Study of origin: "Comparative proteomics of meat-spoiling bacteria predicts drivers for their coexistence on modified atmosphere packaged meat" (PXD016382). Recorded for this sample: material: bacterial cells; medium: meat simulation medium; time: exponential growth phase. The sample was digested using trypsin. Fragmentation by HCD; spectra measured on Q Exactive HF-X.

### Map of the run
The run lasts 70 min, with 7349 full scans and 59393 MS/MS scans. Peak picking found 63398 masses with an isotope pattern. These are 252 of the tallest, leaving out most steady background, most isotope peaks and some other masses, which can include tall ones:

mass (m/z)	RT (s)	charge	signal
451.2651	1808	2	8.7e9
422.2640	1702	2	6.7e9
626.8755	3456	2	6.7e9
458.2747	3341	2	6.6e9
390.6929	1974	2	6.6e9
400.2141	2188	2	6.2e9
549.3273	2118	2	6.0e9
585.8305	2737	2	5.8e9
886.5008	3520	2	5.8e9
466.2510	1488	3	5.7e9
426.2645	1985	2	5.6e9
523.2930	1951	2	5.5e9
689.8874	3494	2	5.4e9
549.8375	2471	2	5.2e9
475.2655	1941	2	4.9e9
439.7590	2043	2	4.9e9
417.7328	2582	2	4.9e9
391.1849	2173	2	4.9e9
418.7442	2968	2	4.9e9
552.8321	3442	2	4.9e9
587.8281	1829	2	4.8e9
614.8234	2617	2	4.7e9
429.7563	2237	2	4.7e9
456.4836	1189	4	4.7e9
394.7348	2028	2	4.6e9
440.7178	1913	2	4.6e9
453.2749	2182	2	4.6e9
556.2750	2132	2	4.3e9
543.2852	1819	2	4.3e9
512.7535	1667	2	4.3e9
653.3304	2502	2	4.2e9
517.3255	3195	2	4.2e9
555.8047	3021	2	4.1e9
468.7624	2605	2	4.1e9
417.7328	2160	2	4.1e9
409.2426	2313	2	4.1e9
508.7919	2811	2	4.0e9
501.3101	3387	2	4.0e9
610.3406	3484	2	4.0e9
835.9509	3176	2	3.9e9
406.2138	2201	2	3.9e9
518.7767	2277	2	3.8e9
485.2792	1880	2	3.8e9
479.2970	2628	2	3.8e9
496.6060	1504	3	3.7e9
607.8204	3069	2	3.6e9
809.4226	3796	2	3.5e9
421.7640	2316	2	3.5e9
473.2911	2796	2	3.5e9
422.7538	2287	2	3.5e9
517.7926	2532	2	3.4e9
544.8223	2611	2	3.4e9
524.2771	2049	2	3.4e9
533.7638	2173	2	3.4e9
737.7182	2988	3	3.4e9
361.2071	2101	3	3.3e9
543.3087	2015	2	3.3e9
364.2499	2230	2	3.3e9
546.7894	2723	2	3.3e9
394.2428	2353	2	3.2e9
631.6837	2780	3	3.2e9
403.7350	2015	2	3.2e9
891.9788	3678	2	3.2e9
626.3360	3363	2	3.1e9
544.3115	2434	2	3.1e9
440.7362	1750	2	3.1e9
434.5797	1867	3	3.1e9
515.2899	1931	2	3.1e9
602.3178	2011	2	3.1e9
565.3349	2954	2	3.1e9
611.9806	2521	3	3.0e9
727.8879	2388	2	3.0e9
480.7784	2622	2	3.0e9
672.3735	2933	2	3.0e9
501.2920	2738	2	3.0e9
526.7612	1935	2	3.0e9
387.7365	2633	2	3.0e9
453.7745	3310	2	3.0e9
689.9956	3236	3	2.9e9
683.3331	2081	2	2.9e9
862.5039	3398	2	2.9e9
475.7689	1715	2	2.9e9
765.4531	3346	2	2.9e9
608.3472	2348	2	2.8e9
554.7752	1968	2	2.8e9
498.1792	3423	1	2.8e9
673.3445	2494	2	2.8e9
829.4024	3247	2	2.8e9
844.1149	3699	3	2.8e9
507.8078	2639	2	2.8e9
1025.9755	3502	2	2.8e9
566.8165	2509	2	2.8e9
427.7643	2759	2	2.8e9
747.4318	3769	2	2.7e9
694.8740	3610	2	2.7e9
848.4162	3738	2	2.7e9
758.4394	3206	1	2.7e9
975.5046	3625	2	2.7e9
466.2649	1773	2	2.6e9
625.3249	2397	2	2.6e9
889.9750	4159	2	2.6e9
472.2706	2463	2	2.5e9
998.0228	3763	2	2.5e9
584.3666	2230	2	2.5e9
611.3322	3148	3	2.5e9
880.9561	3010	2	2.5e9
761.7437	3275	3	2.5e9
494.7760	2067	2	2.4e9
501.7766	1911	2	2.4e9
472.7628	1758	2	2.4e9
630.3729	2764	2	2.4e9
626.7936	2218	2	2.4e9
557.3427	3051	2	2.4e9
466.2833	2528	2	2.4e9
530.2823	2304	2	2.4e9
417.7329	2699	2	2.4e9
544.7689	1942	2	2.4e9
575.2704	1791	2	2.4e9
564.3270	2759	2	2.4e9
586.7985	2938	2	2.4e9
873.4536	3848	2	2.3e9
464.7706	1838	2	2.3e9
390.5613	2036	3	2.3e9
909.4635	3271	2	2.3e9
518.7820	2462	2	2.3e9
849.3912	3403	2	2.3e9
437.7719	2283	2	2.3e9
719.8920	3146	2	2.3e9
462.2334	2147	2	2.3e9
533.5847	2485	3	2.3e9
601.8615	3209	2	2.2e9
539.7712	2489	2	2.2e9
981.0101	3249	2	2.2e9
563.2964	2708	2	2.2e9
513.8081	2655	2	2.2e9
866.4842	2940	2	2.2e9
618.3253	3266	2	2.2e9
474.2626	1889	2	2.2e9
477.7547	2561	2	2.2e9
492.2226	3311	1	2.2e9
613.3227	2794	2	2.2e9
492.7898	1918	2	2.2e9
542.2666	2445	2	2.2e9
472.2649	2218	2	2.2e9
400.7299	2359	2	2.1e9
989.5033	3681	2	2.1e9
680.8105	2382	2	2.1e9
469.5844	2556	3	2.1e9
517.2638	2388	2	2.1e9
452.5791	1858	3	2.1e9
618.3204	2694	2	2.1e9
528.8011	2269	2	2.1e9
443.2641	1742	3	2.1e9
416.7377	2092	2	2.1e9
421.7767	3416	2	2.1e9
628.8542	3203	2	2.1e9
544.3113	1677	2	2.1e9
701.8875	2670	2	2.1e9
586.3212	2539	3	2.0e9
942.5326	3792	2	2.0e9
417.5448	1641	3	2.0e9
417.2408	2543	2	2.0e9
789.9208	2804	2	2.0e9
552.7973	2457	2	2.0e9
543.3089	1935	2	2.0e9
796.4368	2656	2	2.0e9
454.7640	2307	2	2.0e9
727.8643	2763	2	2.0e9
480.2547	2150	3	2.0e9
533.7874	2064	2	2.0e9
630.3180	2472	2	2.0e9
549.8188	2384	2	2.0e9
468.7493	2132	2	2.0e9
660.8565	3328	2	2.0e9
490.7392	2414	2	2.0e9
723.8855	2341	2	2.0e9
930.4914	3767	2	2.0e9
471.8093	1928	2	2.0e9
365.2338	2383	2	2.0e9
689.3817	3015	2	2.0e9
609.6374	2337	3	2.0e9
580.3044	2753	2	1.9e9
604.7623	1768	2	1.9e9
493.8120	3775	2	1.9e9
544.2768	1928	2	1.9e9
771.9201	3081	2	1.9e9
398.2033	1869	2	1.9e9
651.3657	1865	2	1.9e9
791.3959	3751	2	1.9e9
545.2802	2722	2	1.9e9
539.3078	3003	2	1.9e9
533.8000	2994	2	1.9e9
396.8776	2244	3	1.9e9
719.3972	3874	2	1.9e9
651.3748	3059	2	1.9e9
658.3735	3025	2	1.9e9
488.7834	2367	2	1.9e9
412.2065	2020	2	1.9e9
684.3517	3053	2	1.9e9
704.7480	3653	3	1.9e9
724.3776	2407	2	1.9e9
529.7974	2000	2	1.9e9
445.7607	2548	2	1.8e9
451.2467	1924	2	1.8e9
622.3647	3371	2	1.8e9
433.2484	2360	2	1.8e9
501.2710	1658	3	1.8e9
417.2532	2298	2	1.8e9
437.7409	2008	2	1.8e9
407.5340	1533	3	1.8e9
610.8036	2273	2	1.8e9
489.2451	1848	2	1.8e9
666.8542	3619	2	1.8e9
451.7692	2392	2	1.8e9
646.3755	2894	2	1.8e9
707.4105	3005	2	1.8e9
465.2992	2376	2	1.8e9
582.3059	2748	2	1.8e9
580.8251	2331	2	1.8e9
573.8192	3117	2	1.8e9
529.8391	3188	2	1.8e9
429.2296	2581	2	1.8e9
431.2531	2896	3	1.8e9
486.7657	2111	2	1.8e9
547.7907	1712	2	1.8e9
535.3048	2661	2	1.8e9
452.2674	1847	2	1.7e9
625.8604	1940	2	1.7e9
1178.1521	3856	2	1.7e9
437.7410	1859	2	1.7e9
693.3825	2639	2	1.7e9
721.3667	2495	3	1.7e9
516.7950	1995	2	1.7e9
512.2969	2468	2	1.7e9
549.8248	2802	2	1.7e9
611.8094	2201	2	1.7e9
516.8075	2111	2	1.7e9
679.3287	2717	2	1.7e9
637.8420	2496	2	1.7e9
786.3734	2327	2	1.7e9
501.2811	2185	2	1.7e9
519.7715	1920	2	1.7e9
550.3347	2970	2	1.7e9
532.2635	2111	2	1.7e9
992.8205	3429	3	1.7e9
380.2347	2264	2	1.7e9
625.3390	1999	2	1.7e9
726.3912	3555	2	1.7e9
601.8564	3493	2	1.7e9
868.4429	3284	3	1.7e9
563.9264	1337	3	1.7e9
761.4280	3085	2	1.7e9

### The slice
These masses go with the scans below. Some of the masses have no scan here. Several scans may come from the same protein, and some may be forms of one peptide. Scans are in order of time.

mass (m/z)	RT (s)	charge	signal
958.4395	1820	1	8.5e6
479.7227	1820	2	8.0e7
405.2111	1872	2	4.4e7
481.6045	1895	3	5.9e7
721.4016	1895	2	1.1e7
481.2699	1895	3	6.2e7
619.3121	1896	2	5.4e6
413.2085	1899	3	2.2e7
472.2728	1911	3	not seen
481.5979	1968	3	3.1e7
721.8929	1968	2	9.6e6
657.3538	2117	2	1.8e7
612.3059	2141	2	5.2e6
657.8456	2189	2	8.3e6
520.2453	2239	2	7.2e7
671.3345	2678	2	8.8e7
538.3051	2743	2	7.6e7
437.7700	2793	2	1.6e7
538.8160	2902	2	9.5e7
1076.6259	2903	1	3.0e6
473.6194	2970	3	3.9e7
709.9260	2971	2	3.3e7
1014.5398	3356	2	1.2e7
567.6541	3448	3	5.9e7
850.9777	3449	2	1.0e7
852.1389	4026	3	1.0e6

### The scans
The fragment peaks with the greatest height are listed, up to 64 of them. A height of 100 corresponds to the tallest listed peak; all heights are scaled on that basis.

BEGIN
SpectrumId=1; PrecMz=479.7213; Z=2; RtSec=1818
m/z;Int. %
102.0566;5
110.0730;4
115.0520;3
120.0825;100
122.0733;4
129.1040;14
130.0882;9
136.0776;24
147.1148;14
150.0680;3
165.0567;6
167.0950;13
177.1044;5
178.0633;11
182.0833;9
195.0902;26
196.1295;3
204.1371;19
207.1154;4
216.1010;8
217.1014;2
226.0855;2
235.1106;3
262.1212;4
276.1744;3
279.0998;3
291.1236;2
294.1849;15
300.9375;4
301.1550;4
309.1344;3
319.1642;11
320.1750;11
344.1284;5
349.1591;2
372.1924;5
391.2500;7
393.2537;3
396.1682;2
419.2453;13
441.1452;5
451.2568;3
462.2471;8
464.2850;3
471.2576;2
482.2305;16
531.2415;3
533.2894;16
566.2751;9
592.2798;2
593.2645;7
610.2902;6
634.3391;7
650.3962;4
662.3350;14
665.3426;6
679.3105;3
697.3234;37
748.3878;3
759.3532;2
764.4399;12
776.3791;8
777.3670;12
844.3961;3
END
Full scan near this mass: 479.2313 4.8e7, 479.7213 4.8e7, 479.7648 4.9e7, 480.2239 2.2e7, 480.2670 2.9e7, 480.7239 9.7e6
Best hit: GGFSQYDGK (0.99)
Assignments: imm F = 120.08, y6+ = 697.32, imm Y = 136.08, y2+ = 204.14, y4+ = 482.23, y1-H2O+ = 129.10, y1+ = 147.11, y3+ = 319.16, y1-NH3+ = 130.09, int. SQ = 216.10, y5-NH3+ = 593.26, y5+ = 610.29, y3-H2O+ = 301.16, b3+ = 262.12, int. FS-CO = 207.12, int. FS = 235.11, y6-H2O+ = 679.31, int. YD = 279.10, y7+ = 844.40, b2+ = 115.05, int. FS-H2O = 217.10, y5-H2O+ = 592.28, b4+ = 349.16
Probably co-isolated: GHNSVAVFK/2 at m/z 479.76, with b2+ = 195.09, y2+ = 294.18, b3+ = 309.13, y3+ = 393.25, b4+ = 396.17, b6+ = 566.28, y6+ = 650.40, b7+ = 665.34, y7+ = 764.44

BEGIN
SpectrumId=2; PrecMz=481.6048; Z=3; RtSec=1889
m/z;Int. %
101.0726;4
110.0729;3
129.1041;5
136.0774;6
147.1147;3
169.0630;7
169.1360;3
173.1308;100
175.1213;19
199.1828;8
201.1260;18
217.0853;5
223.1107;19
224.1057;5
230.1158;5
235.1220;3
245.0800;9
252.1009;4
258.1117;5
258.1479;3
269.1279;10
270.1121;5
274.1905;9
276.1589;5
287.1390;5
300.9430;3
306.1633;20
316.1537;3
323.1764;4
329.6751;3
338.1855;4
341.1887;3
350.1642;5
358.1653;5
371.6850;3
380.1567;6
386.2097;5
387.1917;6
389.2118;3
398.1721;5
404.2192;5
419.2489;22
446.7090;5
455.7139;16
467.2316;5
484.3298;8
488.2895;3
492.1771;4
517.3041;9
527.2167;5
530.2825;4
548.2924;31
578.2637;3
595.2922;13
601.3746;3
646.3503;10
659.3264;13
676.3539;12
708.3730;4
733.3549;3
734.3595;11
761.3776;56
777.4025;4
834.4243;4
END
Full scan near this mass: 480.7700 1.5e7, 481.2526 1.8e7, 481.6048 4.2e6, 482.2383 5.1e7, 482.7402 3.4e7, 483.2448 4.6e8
Best hit: KVANENGQIVDVR via the M+1 peak (0.70)
Assignments: y1+ = 175.12, y2+ = 274.19, imm Q = 101.07, y4+ = 488.29, y5+ = 601.37

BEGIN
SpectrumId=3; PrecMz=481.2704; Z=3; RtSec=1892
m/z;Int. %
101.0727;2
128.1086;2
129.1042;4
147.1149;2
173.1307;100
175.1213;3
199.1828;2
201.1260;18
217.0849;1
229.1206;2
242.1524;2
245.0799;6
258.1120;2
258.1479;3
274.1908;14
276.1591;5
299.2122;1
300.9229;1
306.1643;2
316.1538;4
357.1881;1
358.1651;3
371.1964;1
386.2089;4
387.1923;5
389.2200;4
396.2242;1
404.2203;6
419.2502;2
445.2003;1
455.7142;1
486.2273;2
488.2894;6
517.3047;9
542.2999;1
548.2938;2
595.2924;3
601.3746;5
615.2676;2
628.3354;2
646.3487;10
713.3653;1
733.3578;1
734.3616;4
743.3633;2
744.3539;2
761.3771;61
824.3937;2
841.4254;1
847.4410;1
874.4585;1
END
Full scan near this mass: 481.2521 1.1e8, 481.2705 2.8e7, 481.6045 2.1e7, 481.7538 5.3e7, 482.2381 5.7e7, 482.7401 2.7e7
Best hit: KVANENGQIVDVR (0.90)
Assignments: y2+ = 274.19, y4+ = 488.29, y5+ = 601.37, y3+ = 389.22, y1+ = 175.12, imm Q = 101.07, b8-NH3+ = 824.39, b7++ = 357.19, b8+ = 841.43, b3+ = 299.21, b7+ = 713.37, b5+ = 542.30
Probably co-isolated: SLDEIQEK/2 at m/z 481.25, with y1+ = 147.11, b2+ = 201.13, y2+ = 276.16, b3+ = 316.15, y3+ = 404.22, b4+ = 445.20, y4+ = 517.30, y5+ = 646.35, y6+ = 761.38, y7+ = 874.46

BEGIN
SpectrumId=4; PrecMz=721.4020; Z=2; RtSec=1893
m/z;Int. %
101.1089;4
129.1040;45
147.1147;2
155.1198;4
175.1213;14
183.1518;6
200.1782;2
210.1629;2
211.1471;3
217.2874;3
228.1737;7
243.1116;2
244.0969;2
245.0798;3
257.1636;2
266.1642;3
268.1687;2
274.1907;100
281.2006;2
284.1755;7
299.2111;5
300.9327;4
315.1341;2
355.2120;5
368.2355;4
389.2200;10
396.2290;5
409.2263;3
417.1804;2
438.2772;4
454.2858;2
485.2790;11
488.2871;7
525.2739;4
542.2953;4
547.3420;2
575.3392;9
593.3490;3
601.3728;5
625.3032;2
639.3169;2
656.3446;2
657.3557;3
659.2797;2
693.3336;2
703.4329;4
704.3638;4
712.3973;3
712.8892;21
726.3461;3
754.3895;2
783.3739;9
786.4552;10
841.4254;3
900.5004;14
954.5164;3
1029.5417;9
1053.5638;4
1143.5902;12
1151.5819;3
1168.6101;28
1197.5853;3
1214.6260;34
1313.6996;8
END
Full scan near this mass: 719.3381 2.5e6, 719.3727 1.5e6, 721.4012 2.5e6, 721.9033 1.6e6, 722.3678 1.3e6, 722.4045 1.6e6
The same neutral mass as scan 3, in a different charge state and at about the same time. Recurring here: scan 3's b3+, b5+, b8+, y1+, y2+, y3+, y4+ and y5+.
Best hit: KVANENGQIVDVR (0.99)
Assignments: y2+ = 274.19, y11+ = 1214.63, b11+ = 1168.61, precursor-NH3++ = 712.89, y8+ = 900.50, y1+ = 175.12, y10+ = 1143.59, y3+ = 389.22, y7+ = 786.46, y9+ = 1029.54, y12+ = 1313.70, b2+ = 228.17, y4+ = 488.29, y5+ = 601.37, b3+ = 299.21, b4-NH3+ = 396.23, a1+ = 101.11, b5+ = 542.30, b5-NH3+ = 525.27, precursor-H2O++ = 712.40, b11-NH3+ = 1151.58, b9+ = 954.52, y12++ = 657.36, b8+ = 841.43, b2-NH3+ = 211.15, y2-NH3+ = 257.16, int. NE = 244.10, a2+ = 200.18, b6-NH3+ = 639.32, b3-H2O+ = 281.20, b6+ = 656.34, b2-H2O+ = 210.16, int. ANE = 315.13

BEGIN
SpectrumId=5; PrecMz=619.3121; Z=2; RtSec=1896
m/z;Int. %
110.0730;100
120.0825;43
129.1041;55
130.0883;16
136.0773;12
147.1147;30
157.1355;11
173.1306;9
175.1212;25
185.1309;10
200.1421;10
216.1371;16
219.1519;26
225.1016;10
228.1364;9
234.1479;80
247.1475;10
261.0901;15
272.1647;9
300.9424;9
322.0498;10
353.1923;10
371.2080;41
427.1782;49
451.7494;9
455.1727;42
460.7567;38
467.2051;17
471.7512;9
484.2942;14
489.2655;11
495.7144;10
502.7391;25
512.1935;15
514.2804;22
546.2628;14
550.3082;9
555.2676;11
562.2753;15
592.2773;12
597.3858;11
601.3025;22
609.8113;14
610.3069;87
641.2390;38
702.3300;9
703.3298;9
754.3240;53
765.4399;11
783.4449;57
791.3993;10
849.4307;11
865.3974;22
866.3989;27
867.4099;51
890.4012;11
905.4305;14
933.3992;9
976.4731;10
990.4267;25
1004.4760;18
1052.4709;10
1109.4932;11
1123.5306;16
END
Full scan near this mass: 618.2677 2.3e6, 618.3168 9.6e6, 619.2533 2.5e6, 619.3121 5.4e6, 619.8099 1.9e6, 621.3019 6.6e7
Best hit: YN[Ammonia-loss]GHGELLHSK (0.70)
Assignments: imm H = 110.07, precursor-H2O++ = 610.31, y2+ = 234.15, y7+ = 783.44, y1-H2O+ = 129.10, b7+ = 754.32, b8+ = 867.41, a4+ = 427.18, b4+ = 455.17, y3+ = 371.21, b6+ = 641.24, y8++ = 460.76, y1+ = 147.11, b9++ = 502.74, b9+ = 1004.48, y2-H2O+ = 216.14, y1-NH3+ = 130.09, b2+ = 261.09, b5+ = 512.19, y4+ = 484.29, imm Y = 136.08, y9++ = 489.27, y7-H2O+ = 765.44, int. HS = 225.10, a9+ = 976.47, y8-H2O++ = 451.75

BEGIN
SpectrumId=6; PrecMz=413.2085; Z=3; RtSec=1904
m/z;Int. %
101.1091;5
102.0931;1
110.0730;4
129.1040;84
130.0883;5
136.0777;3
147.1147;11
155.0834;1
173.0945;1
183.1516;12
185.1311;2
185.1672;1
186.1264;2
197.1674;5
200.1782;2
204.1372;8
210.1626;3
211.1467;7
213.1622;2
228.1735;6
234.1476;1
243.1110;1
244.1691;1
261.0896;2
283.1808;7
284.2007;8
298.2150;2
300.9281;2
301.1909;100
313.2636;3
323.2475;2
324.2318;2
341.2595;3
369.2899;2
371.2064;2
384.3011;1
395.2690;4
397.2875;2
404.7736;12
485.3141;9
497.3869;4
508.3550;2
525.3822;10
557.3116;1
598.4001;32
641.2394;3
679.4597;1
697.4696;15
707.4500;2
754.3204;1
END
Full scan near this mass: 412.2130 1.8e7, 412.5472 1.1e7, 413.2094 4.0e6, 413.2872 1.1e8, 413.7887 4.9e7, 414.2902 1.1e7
Best hit: YN[Ammonia-loss]GHGELLHSK (0.35)
Assignments: y1-H2O+ = 129.10, y1+ = 147.11, y1-NH3+ = 130.09, imm K = 101.11, imm H = 110.07, imm Y = 136.08, b6+ = 641.24, b2+ = 261.09, y3+ = 371.21, b7+ = 754.32, y2+ = 234.15

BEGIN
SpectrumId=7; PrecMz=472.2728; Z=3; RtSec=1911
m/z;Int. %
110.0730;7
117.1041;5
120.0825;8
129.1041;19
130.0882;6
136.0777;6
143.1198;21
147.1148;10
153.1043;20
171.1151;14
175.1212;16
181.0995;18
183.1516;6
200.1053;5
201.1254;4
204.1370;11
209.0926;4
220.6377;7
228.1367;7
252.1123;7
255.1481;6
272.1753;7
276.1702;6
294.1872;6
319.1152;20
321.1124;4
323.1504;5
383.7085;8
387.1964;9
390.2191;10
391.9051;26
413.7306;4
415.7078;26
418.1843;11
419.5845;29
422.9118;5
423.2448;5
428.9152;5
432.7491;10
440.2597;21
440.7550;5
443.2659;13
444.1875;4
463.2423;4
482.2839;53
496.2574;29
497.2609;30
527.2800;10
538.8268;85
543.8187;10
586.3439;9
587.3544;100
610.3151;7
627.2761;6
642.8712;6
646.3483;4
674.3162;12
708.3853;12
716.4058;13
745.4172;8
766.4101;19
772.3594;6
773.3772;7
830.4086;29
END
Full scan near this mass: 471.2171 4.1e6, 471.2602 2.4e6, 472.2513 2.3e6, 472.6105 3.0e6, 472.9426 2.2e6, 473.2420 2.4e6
Best hit: SAT[Dehydrated]PLVRPGNPAPR (0.55); alternatively S[Dehydrated]ATPLVRPGNPAPR (0.35)
The fragments leave the site open.
Assignments (top candidate): y11++ = 587.35, y10++ = 538.83, y9++ = 482.28, y12+++ = 419.58, y11+++ = 391.91, y1+ = 175.12, y13+++ = 443.27, y7+ = 708.39, y8++ = 432.75, y4++ = 220.64, y2+ = 272.18, y2-NH3+ = 255.15, int. T[Dehydrated]PL = 294.19, y4-NH3+ = 423.24

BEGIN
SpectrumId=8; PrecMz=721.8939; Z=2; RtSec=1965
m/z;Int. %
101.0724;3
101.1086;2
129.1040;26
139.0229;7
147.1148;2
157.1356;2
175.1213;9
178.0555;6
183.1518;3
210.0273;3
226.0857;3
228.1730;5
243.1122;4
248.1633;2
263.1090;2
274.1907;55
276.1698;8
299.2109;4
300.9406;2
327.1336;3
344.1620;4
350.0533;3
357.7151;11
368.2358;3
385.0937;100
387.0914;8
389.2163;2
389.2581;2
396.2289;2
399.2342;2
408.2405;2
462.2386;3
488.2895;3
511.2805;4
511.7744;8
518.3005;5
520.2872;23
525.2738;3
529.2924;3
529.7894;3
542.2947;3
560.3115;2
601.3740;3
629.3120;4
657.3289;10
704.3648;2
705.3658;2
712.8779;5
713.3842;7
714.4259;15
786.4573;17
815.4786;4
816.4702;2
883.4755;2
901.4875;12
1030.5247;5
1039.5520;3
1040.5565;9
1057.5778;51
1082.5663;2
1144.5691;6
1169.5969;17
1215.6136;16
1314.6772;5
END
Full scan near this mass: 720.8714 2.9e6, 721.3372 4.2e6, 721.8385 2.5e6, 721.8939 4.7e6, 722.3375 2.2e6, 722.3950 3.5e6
Relative to scan 4, the neutral mass is about 0.98 Da heavier. Recurring here: scan 4's b3+, b5+, y1+, y2+, y3+, y4+, y5+ and y7+. Shifted by that mass: that scan's b6+ to 657.33, b11+ to 1169.60, y8+ to 901.49, y9+ to 1030.52, y10+ to 1144.57.
Best hit: KVANEN[Deamidated]GQIVDVR (0.99)
Assignments: y2+ = 274.19, y7+ = 786.46, b11+ = 1169.60, y11+ = 1215.61, y8+ = 901.49, b6+ = 657.33, y1+ = 175.12, precursor-NH3++ = 713.38, y10+ = 1144.57, y9+ = 1030.52, precursor-H2O++ = 712.88, y12+ = 1314.68, b2+ = 228.17, b3+ = 299.21, b5+ = 542.29, imm Q = 101.07, b5-NH3+ = 525.27, y4+ = 488.29, y5+ = 601.37, b4-NH3+ = 396.23, a1+ = 101.11, y3+ = 389.22, y8-H2O+ = 883.48

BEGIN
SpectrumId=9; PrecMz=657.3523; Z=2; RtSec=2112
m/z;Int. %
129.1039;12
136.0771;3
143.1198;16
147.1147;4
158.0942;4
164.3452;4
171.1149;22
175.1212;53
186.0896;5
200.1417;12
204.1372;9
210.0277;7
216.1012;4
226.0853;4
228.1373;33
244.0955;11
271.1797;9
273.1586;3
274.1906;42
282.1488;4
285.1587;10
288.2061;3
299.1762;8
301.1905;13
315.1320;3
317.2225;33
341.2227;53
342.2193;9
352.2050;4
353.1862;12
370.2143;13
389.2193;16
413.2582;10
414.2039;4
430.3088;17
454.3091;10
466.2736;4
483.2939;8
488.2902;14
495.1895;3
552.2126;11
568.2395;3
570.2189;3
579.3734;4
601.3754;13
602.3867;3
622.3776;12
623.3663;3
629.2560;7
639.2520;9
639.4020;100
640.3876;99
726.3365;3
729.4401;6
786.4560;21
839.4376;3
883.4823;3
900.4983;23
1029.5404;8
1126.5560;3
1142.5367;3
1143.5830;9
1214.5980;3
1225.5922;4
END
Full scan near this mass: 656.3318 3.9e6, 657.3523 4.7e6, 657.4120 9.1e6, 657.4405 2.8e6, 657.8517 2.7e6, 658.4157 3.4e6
Compared with scan 3, the neutral mass is about 128.10 Da lighter. Shared peaks include that scan's y1+, y2+, y3+, y4+ and y5+. Moved by the same mass: scan 3's b3+ to 171.11 (b2+ here), b5+ to 414.20 (b4+ here).
Best hit: VANENGQIVDVR (0.99)
Assignments: y1+ = 175.12, int. QIV = 341.22, y2+ = 274.19, y8+ = 900.50, b2+ = 171.11, y7+ = 786.46, a2+ = 143.12, y3+ = 389.22, y4+ = 488.29, y5+ = 601.38, b3+ = 285.16, y10+ = 1143.58, y9+ = 1029.54, int. GQI = 299.18, y6+ = 729.44, y1-NH3+ = 158.09, b4+ = 414.20, int. ANE = 315.13, y10-NH3+ = 1126.56, y8-NH3+ = 883.48, b6-NH3+ = 568.24

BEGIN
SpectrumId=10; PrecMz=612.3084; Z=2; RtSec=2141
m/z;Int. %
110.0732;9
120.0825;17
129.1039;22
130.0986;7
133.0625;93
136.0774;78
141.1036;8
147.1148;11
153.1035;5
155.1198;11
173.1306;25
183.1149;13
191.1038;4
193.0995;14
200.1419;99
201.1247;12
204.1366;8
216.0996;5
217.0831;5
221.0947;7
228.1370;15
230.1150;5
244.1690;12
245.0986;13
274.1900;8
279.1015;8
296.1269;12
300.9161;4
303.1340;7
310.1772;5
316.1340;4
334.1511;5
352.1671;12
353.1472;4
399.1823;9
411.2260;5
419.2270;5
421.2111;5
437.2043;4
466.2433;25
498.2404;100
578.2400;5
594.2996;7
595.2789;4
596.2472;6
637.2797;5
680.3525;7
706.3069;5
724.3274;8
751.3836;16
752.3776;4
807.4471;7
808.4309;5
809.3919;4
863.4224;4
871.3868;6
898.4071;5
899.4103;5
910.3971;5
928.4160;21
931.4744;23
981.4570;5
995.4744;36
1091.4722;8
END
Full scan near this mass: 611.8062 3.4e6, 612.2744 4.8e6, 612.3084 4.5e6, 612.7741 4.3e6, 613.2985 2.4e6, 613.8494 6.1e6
Best hit: NIPM[Oxidation]ANFSQGK via the M+1 peak (0.99)
Assignments: y9++ = 498.24, a2+ = 200.14, y9+ = 995.47, y9-CH4SO++ = 466.24, y9-CH4SO+ = 931.47, y1-H2O+ = 129.10, imm F = 120.08, y7+ = 751.38, b2+ = 228.14, y1+ = 147.11, y2+ = 204.14, y4+ = 419.23, int. PM[Oxidation]A = 316.13

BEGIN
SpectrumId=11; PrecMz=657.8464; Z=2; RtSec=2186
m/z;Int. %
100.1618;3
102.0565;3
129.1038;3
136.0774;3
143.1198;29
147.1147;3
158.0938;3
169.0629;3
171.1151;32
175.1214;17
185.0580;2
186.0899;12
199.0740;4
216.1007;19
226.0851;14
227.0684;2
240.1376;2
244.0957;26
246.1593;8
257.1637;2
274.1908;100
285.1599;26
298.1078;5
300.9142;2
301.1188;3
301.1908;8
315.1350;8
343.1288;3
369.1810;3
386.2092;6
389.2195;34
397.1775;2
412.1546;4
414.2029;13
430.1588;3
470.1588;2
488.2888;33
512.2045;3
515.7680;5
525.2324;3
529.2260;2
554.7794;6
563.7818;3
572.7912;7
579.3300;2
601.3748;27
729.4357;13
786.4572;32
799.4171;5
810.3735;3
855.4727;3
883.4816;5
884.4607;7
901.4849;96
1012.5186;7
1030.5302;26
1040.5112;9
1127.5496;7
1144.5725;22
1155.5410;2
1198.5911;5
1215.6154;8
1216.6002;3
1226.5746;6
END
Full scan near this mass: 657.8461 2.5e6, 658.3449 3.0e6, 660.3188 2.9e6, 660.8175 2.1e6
Relative to scan 9, this peptide measures about 0.99 Da heavier. Recurring here: scan 9's b4+, y1+, y2+, y3+, y4+, y5+, y6+ and y7+. Moved by the same mass: that scan's y8+ to 901.48, y9+ to 1030.53, y10+ to 1144.57.
Best hit: VANEN[Deamidated]GQIVDVR (0.99)
Assignments: y2+ = 274.19, y8+ = 901.48, y3+ = 389.22, y4+ = 488.29, b2+ = 171.12, y7+ = 786.46, a2+ = 143.12, y5+ = 601.37, int. NE = 244.10, b3+ = 285.16, y9+ = 1030.53, y10+ = 1144.57, int. NE-CO = 216.10, y1+ = 175.12, int. NE-H2O = 226.09, y6+ = 729.44, b4+ = 414.20, int. AN = 186.09, y11+ = 1215.62, int. ANE = 315.14, y10++ = 572.79, y9-H2O+ = 1012.52, y8-NH3+ = 884.46, y10-NH3+ = 1127.55, a4+ = 386.21, y11-NH3+ = 1198.59, y9++ = 515.77, y8-H2O+ = 883.48, y10-H2O++ = 563.78, int. N[Deamidated]GQ = 301.12, b8-NH3+ = 810.37, y1-NH3+ = 158.09, imm E = 102.06, b5-NH3+ = 512.20, a3+ = 257.16, b4-NH3+ = 397.18

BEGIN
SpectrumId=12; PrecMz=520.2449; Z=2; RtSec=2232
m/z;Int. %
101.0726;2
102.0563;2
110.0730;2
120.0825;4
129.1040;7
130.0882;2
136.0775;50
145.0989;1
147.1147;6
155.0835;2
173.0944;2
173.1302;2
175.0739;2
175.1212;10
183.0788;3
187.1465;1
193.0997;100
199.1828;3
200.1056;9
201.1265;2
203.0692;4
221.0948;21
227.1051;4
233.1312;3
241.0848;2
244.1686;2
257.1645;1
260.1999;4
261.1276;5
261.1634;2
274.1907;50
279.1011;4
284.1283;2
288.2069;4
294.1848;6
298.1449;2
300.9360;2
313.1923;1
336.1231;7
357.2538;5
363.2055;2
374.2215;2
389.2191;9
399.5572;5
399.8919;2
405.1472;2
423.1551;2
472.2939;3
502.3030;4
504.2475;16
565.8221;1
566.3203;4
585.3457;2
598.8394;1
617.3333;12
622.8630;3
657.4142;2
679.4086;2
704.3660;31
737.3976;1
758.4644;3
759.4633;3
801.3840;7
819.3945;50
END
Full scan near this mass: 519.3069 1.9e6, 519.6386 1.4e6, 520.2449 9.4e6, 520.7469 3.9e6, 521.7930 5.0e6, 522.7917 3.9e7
Best hit: GYDSLDDVR (0.99)
Assignments: a2+ = 193.10, imm Y = 136.08, y2+ = 274.19, y7+ = 819.39, y6+ = 704.37, b2+ = 221.09, y4+ = 504.25, y5+ = 617.33, y1+ = 175.12, y3+ = 389.22, b3+ = 336.12, y7-H2O+ = 801.38, int. DS = 203.07, int. YD = 279.10, int. SL-CO = 173.13, b4-H2O+ = 405.15, b4+ = 423.16, int. DS-CO = 175.07, int. SL = 201.13, y2-NH3+ = 257.16

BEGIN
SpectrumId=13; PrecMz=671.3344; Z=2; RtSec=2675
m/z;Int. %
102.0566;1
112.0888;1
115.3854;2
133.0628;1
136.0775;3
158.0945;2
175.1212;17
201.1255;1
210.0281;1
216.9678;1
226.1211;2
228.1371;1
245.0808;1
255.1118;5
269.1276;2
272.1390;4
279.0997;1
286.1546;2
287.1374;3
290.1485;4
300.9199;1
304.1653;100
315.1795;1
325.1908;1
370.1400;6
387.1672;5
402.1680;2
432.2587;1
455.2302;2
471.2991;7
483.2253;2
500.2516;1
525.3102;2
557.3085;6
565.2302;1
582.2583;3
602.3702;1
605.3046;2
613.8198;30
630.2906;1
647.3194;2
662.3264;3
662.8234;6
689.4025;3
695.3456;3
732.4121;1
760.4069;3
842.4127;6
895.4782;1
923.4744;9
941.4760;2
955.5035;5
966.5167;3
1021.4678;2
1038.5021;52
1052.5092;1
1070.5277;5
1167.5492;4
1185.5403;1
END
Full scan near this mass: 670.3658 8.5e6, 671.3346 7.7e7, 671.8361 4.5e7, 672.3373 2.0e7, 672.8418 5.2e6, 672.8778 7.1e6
Best hit: DRDIFLYDER (0.99)
Assignments: y2+ = 304.17, b8+ = 1038.50, y9++ = 613.82, y1+ = 175.12, b7+ = 923.47, precursor-NH3++ = 662.82, b3-NH3+ = 370.14, y6+ = 842.41, b2-NH3+ = 255.11, b3+ = 387.17, y8+ = 1070.53, y7+ = 955.50, b9+ = 1167.55, b2+ = 272.14, b6+ = 760.41, y5+ = 695.35, imm Y = 136.08, y2-NH3+ = 287.14, precursor-H2O++ = 662.33, y4+ = 582.26, b4-NH3+ = 483.23, y2-H2O+ = 286.15, b5+ = 647.32, b8-NH3+ = 1021.47, y1-NH3+ = 158.09, y3-NH3+ = 402.17, y9-NH3++ = 605.30, b4+ = 500.25, imm R-NH3 = 112.09, b5-NH3+ = 630.29, y8-H2O+ = 1052.51, y4-NH3+ = 565.23, int. YD = 279.10, int. DE = 245.08, imm E = 102.06, a6+ = 732.41, a7+ = 895.48

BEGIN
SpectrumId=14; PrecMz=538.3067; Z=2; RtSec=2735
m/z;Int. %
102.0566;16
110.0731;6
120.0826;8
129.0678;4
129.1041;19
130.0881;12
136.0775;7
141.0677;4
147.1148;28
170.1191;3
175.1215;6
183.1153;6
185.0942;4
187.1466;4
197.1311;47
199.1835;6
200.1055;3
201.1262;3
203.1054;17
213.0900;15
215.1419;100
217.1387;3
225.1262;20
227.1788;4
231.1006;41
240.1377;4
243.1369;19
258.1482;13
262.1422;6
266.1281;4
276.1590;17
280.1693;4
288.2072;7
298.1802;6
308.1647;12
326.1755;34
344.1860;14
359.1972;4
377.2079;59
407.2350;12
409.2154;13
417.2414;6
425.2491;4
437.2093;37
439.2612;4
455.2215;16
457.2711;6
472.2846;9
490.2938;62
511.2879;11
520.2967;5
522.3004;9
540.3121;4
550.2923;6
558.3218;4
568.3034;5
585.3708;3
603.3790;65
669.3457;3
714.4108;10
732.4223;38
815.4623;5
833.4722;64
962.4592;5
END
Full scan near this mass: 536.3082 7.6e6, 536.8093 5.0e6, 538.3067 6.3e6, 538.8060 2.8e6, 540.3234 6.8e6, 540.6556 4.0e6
Best hit: ELTEILTEK (0.99)
Assignments: a2+ = 215.14, y5+ = 603.38, y7+ = 833.47, y4+ = 490.29, y3+ = 377.21, int. TE = 231.10, y6+ = 732.42, b3-H2O+ = 326.18, y1+ = 147.11, b2-H2O+ = 225.13, b2+ = 243.14, y1-H2O+ = 129.10, y2+ = 276.16, int. TE-CO = 203.11, a1+ = 102.06, b4-H2O+ = 455.22, int. TE-H2O = 213.09, b3+ = 344.19, y2-H2O+ = 258.15, y1-NH3+ = 130.09, y6-H2O+ = 714.41, y4-H2O+ = 472.28, y7++ = 417.24, int. LTEI = 457.27, int. IL-CO = 199.18, y7-H2O+ = 815.46, b5-H2O+ = 568.30, int. IL = 227.18, y3-H2O+ = 359.20, y5-H2O+ = 585.37

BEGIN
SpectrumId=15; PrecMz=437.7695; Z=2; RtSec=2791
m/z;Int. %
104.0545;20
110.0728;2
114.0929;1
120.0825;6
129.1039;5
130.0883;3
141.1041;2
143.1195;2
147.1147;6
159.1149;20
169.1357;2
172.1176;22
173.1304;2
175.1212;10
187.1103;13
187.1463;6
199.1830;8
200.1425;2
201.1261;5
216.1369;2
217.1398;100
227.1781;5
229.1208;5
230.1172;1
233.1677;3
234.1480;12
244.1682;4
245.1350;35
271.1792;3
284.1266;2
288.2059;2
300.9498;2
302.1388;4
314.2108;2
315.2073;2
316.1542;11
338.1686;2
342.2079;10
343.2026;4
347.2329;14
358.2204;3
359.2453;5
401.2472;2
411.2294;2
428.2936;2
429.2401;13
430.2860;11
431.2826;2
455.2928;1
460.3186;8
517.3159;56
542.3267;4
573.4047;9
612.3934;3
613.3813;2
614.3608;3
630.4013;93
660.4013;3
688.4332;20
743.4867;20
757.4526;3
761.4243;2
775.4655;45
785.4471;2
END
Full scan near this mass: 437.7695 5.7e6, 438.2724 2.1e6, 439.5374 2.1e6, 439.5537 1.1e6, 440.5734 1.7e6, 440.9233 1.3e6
Best hit: MLLSAAIR (0.95)
Assignments: a2+ = 217.14, y6+ = 630.40, y5+ = 517.32, b2+ = 245.14, y7+ = 743.49, imm M = 104.05, y4+ = 430.29, y1+ = 175.12, int. LL-CO = 199.18, int. LL = 227.18, int. LS = 201.13, y3+ = 359.25, int. LSAA = 343.20, y6-H2O+ = 612.39, y2-NH3+ = 271.18, b3+ = 358.22, y2+ = 288.21, int. LS-CO = 173.13, int. LLS = 314.21, int. SAA = 230.12

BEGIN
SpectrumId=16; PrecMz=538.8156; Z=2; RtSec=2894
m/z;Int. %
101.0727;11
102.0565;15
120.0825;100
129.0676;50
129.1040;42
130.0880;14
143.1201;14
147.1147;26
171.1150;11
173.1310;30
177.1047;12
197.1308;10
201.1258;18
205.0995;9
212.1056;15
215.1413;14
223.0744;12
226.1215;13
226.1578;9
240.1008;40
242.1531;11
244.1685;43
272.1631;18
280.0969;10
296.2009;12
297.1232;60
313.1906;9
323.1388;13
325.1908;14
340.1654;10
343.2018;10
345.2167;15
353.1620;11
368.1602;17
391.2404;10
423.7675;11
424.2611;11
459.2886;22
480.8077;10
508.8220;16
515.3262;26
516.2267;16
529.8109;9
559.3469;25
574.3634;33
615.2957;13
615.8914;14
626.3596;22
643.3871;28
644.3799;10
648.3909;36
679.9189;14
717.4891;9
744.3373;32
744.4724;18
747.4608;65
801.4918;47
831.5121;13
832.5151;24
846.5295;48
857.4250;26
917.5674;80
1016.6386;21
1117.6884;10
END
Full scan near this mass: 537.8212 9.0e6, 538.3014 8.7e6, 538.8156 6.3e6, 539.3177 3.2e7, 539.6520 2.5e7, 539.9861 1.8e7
Best hit: AGFGGIGGTLVK (0.90)
Assignments: imm F = 120.08, b2+ = 129.07, y9+ = 801.49, y1-H2O+ = 129.10, y6+ = 574.36, y1+ = 147.11, int. GTL = 272.16, y8+ = 744.47, y1-NH3+ = 130.09, a2+ = 101.07, precursor-H2O++ = 529.81
Probably co-isolated: NTHYVELIQGITPK/3 at m/z 538.30, with y2+ = 244.17, y3+ = 345.22, b3+ = 353.16, y5+ = 515.33, b4+ = 516.23, b5+ = 615.30, y6+ = 643.39, b6+ = 744.34, b7+ = 857.43

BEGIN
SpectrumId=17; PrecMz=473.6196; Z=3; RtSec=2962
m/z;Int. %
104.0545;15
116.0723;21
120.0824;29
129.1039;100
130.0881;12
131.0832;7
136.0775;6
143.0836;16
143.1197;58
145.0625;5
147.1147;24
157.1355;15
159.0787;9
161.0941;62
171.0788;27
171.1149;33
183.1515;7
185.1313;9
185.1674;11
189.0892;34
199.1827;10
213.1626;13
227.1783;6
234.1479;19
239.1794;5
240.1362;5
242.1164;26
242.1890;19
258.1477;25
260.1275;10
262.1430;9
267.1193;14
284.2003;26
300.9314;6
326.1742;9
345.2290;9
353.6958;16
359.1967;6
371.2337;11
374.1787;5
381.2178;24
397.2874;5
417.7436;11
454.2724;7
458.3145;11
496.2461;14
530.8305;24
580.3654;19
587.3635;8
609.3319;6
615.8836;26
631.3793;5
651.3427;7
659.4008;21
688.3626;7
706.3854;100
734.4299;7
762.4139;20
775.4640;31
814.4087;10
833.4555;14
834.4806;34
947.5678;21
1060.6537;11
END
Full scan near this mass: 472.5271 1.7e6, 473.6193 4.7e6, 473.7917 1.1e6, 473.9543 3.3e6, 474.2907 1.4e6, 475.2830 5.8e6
Best hit: TSAVLLKPIDFSK (0.99)
Assignments: y1-H2O+ = 129.10, y6+ = 706.39, a2+ = 161.09, int. AV-CO = 143.12, b2+ = 189.09, y7+ = 834.48, int. AV = 171.11, imm F = 120.08, b2-H2O+ = 171.08, y11++ = 615.88, b3-H2O+ = 242.12, int. AVL = 284.20, int. SAV = 258.15, y1+ = 147.11, y9++ = 530.83, y3+ = 381.22, y12++ = 659.40, y8+ = 947.57, y10++ = 580.37, y2+ = 234.15, int. LK = 242.19, y6++ = 353.70, y4+ = 496.25, int. VL = 213.16, y1-NH3+ = 130.09, y9+ = 1060.65, int. SAVL = 371.23, int. VL-CO = 185.17, y7++ = 417.74, int. LL-CO = 199.18, b3+ = 260.13, int. SA = 159.08, int. PID = 326.17, b5-H2O+ = 454.27, int. SA-CO = 131.08, int. LL = 227.18, b4+ = 359.20, y5+ = 609.33, int. AVLL = 397.29, int. SAV-H2O = 240.14

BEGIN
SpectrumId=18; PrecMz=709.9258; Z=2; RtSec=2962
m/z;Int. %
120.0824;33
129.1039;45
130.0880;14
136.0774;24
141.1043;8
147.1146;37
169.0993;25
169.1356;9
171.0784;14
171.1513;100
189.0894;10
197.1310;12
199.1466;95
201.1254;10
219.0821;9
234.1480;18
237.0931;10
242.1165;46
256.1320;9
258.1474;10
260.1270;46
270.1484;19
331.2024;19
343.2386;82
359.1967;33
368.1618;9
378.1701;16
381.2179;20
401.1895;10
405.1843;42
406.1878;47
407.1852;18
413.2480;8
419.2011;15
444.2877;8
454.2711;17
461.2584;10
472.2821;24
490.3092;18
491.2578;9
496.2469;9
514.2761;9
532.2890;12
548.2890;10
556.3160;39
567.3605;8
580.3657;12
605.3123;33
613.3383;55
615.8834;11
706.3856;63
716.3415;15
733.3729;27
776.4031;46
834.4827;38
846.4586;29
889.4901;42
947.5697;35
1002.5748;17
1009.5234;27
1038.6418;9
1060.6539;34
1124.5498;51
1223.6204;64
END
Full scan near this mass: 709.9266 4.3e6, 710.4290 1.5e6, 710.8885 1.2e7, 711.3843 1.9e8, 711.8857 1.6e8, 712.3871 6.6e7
The same neutral mass as scan 17, at another charge and at about the same time. Shared peaks include scan 17's y3+, y4+, y6+, y7+, y8+, y9+, y10++ and y11++.
Best hit: TSAVLLKPIDFSK (0.99)
Assignments: y6+ = 706.39, b3+ = 260.13, b3-H2O+ = 242.12, y1-H2O+ = 129.10, y7+ = 834.48, y1+ = 147.11, y8+ = 947.57, y9+ = 1060.65, b4+ = 359.20, imm F = 120.08, b5+ = 472.28, y3+ = 381.22, a4+ = 331.20, y2+ = 234.15, b5-H2O+ = 454.27, b2-H2O+ = 171.08, y1-NH3+ = 130.09, y10++ = 580.37, y11++ = 615.88, int. SAV = 258.15, b2+ = 189.09, y4+ = 496.25, b10+ = 1038.64, b6-H2O+ = 567.36, a5+ = 444.29
Probably co-isolated: LSSMILYGPPGTGK/2 at m/z 710.89, with b2+ = 201.13, b4+ = 419.20, b5+ = 532.29, y6+ = 556.32, y7+ = 613.34, y8+ = 776.40, y9+ = 889.49, y10+ = 1002.57

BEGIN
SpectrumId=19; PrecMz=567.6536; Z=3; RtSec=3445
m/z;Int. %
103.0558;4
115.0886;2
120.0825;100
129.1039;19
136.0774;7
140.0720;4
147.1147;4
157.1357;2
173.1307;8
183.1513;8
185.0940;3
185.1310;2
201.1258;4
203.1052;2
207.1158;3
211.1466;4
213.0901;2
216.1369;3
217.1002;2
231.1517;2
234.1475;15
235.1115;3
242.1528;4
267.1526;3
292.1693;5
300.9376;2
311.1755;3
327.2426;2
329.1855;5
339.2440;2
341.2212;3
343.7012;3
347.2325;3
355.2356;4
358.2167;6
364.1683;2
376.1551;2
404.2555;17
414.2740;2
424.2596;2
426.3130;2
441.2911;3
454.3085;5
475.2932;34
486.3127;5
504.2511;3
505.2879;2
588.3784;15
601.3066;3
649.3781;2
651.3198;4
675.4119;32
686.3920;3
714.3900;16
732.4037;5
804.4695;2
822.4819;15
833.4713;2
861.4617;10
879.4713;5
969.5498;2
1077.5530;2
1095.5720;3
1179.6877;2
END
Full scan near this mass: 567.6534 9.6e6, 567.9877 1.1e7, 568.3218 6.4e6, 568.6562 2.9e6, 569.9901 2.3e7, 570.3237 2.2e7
Best hit: ETYKPIFFSIAGLSK (0.99)
Assignments: imm F = 120.08, y5+ = 475.29, y7+ = 675.41, y1-H2O+ = 129.10, y4+ = 404.26, b6-H2O+ = 714.39, y2+ = 234.15, y6+ = 588.38, y8+ = 822.48, b7-H2O+ = 861.46, int. SI-CO = 173.13, int. PI-CO = 183.15, imm Y = 136.08, int. PIF = 358.22, int. KPIF = 486.31, int. SIAG = 329.19, int. YK = 292.17, b6+ = 732.40, b7+ = 879.47, y1+ = 147.11, int. SI = 201.13, int. IAG = 242.15, int. IAGL = 355.24, int. PI = 211.15, y2-H2O+ = 216.14, b5-H2O+ = 601.31, y3+ = 347.23, int. FS-CO = 207.12, int. FS = 235.11, b9-H2O+ = 1095.57, b4-H2O+ = 504.25, y9+ = 969.55, b2-H2O+ = 213.09, int. KPI = 339.24, a2+ = 203.11, y11+ = 1179.69, int. PIFF = 505.29, b3-H2O+ = 376.16, y8-H2O+ = 804.47, int. IA = 185.13, int. FS-H2O = 217.10, int. IA-CO = 157.14

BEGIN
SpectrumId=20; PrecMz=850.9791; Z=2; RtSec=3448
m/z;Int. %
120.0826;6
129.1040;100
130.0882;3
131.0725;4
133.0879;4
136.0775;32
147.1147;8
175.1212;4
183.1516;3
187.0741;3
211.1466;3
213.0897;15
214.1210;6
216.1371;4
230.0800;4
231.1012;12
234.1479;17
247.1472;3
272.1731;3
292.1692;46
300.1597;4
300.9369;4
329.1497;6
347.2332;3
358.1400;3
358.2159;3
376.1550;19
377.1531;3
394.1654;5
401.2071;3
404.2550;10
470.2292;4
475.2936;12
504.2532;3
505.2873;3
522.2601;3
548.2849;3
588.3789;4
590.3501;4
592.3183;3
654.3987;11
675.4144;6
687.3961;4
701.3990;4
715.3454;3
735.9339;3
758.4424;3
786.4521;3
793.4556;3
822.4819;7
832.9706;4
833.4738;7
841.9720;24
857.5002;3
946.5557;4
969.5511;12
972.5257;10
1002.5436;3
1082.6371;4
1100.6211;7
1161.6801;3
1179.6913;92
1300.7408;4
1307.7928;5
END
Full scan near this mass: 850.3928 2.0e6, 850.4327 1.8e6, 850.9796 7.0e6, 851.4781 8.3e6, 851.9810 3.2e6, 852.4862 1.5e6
Same neutral mass as scan 19, at another charge and at about the same time. Recurring here: scan 19's y3+, y4+, y5+, y6+, y7+, y8+, y9+ and y11+.
Best hit: ETYKPIFFSIAGLSK (0.99)
Assignments: y1-H2O+ = 129.10, y11+ = 1179.69, int. YK = 292.17, imm Y = 136.08, precursor-H2O++ = 841.97, b3-H2O+ = 376.16, y2+ = 234.15, b2-H2O+ = 213.09, b2+ = 231.10, y5+ = 475.29, y9+ = 969.55, y12++ = 654.40, y4+ = 404.26, y1+ = 147.11, y8+ = 822.48, imm F = 120.08, y7+ = 675.41, b3+ = 394.17, y12+ = 1307.79, y10+ = 1082.64, y6+ = 588.38, y11++ = 590.35, y2-H2O+ = 216.14, y11-H2O+ = 1161.68, y3+ = 347.23, int. PIFF = 505.29, y14++ = 786.45, b4+ = 522.26, int. PI-CO = 183.15, int. PIFFS = 592.32, int. PIF = 358.22, b9-H2O++ = 548.28, y13++ = 735.93, b4-H2O+ = 504.25, int. PI = 211.15, y1-NH3+ = 130.09

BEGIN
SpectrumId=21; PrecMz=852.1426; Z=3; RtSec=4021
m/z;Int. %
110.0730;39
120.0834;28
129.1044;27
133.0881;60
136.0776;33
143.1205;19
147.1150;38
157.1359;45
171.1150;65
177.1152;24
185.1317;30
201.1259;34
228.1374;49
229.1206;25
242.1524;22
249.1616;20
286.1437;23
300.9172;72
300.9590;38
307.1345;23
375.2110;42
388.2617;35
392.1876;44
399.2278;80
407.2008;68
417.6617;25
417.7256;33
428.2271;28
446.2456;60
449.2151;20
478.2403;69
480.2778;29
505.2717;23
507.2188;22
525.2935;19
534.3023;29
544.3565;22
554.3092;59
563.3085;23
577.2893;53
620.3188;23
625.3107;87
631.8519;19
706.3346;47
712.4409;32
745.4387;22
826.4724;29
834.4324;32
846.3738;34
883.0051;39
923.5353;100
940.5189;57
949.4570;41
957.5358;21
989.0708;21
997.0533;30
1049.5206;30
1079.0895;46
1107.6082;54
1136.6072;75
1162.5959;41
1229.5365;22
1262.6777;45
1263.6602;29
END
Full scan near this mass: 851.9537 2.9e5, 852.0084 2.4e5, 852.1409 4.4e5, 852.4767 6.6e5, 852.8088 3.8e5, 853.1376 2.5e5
Best hit: no reliable match

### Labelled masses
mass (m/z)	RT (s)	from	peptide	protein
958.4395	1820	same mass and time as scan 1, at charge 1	GGFSQYDGK	Rhodanese-like domain protein (A0A9Q3SXN2)
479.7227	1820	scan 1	GGFSQYDGK	Rhodanese-like domain protein (A0A9Q3SXN2)
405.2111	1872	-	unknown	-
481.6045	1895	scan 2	KVANENGQIVDVR via the M+1 peak (uncertain)	Rhodanese-like domain protein (A0A9Q3SXN2), if the peptide is right
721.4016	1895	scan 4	KVANENGQIVDVR	Rhodanese-like domain protein (A0A9Q3SXN2)
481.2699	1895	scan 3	KVANENGQIVDVR	Rhodanese-like domain protein (A0A9Q3SXN2)
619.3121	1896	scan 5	YN[Ammonia-loss]GHGELLHSK (uncertain)	Malate Na(+) symporter (A0ABP2BAR0), if the peptide is right
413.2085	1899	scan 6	YN[Ammonia-loss]GHGELLHSK (only a guess)	Malate Na(+) symporter (A0ABP2BAR0), if the peptide is right
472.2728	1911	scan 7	SAT[Dehydrated]PLVRPGNPAPR (site uncertain)	dihydroorotate oxidase (fumarate) (A0ABP2B1V3)
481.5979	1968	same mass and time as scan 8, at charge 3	KVANEN[Deamidated]GQIVDVR	Rhodanese-like domain protein (A0A9Q3SXN2)
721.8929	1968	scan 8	KVANEN[Deamidated]GQIVDVR	Rhodanese-like domain protein (A0A9Q3SXN2)
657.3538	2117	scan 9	VANENGQIVDVR	Rhodanese-like domain protein (A0A9Q3SXN2)
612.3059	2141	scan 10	NIPM[Oxidation]ANFSQGK via the M+1 peak	Rhodanese-like domain protein (A0A9Q3SXN2)
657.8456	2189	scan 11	VANEN[Deamidated]GQIVDVR	Rhodanese-like domain protein (A0A9Q3SXN2)
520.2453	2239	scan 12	GYDSLDDVR	dihydroorotate oxidase (fumarate) (A0ABP2B1V3)
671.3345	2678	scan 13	DRDIFLYDER	Rhodanese-like domain protein (A0A9Q3SXN2)
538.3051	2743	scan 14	ELTEILTEK	dihydroorotate oxidase (fumarate) (A0ABP2B1V3)
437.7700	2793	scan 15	MLLSAAIR	Malate Na(+) symporter (A0ABP2BAR0)
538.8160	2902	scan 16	AGFGGIGGTLVK	dihydroorotate oxidase (fumarate) (A0ABP2B1V3)
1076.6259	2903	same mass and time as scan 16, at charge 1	AGFGGIGGTLVK	dihydroorotate oxidase (fumarate) (A0ABP2B1V3)
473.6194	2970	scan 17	TSAVLLKPIDFSK	Rhodanese-like domain protein (A0A9Q3SXN2)
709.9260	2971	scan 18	TSAVLLKPIDFSK	Rhodanese-like domain protein (A0A9Q3SXN2)
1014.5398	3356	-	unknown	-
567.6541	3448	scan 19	ETYKPIFFSIAGLSK	dihydroorotate oxidase (fumarate) (A0ABP2B1V3)
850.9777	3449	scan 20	ETYKPIFFSIAGLSK	dihydroorotate oxidase (fumarate) (A0ABP2B1V3)
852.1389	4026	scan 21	unknown	-

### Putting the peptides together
- Scans 1, 3, 4, 8, 9, 10, 11, 13, 17 and 18: 6 peptides of Rhodanese-like domain protein (C122C_2004, A0A9Q3SXN2). These scans cover residues 31-56, 71-81, 87-96 and 122-130 of its 133 residues. Scan 2 may belong here too.
- Scans 7, 12, 14, 16, 19 and 20: 5 peptides of dihydroorotate oxidase (fumarate) (C122C_0626, A0ABP2B1V3). These scans cover residues 46-59, 91-105, 214-225 and 288-305 of its 312 residues.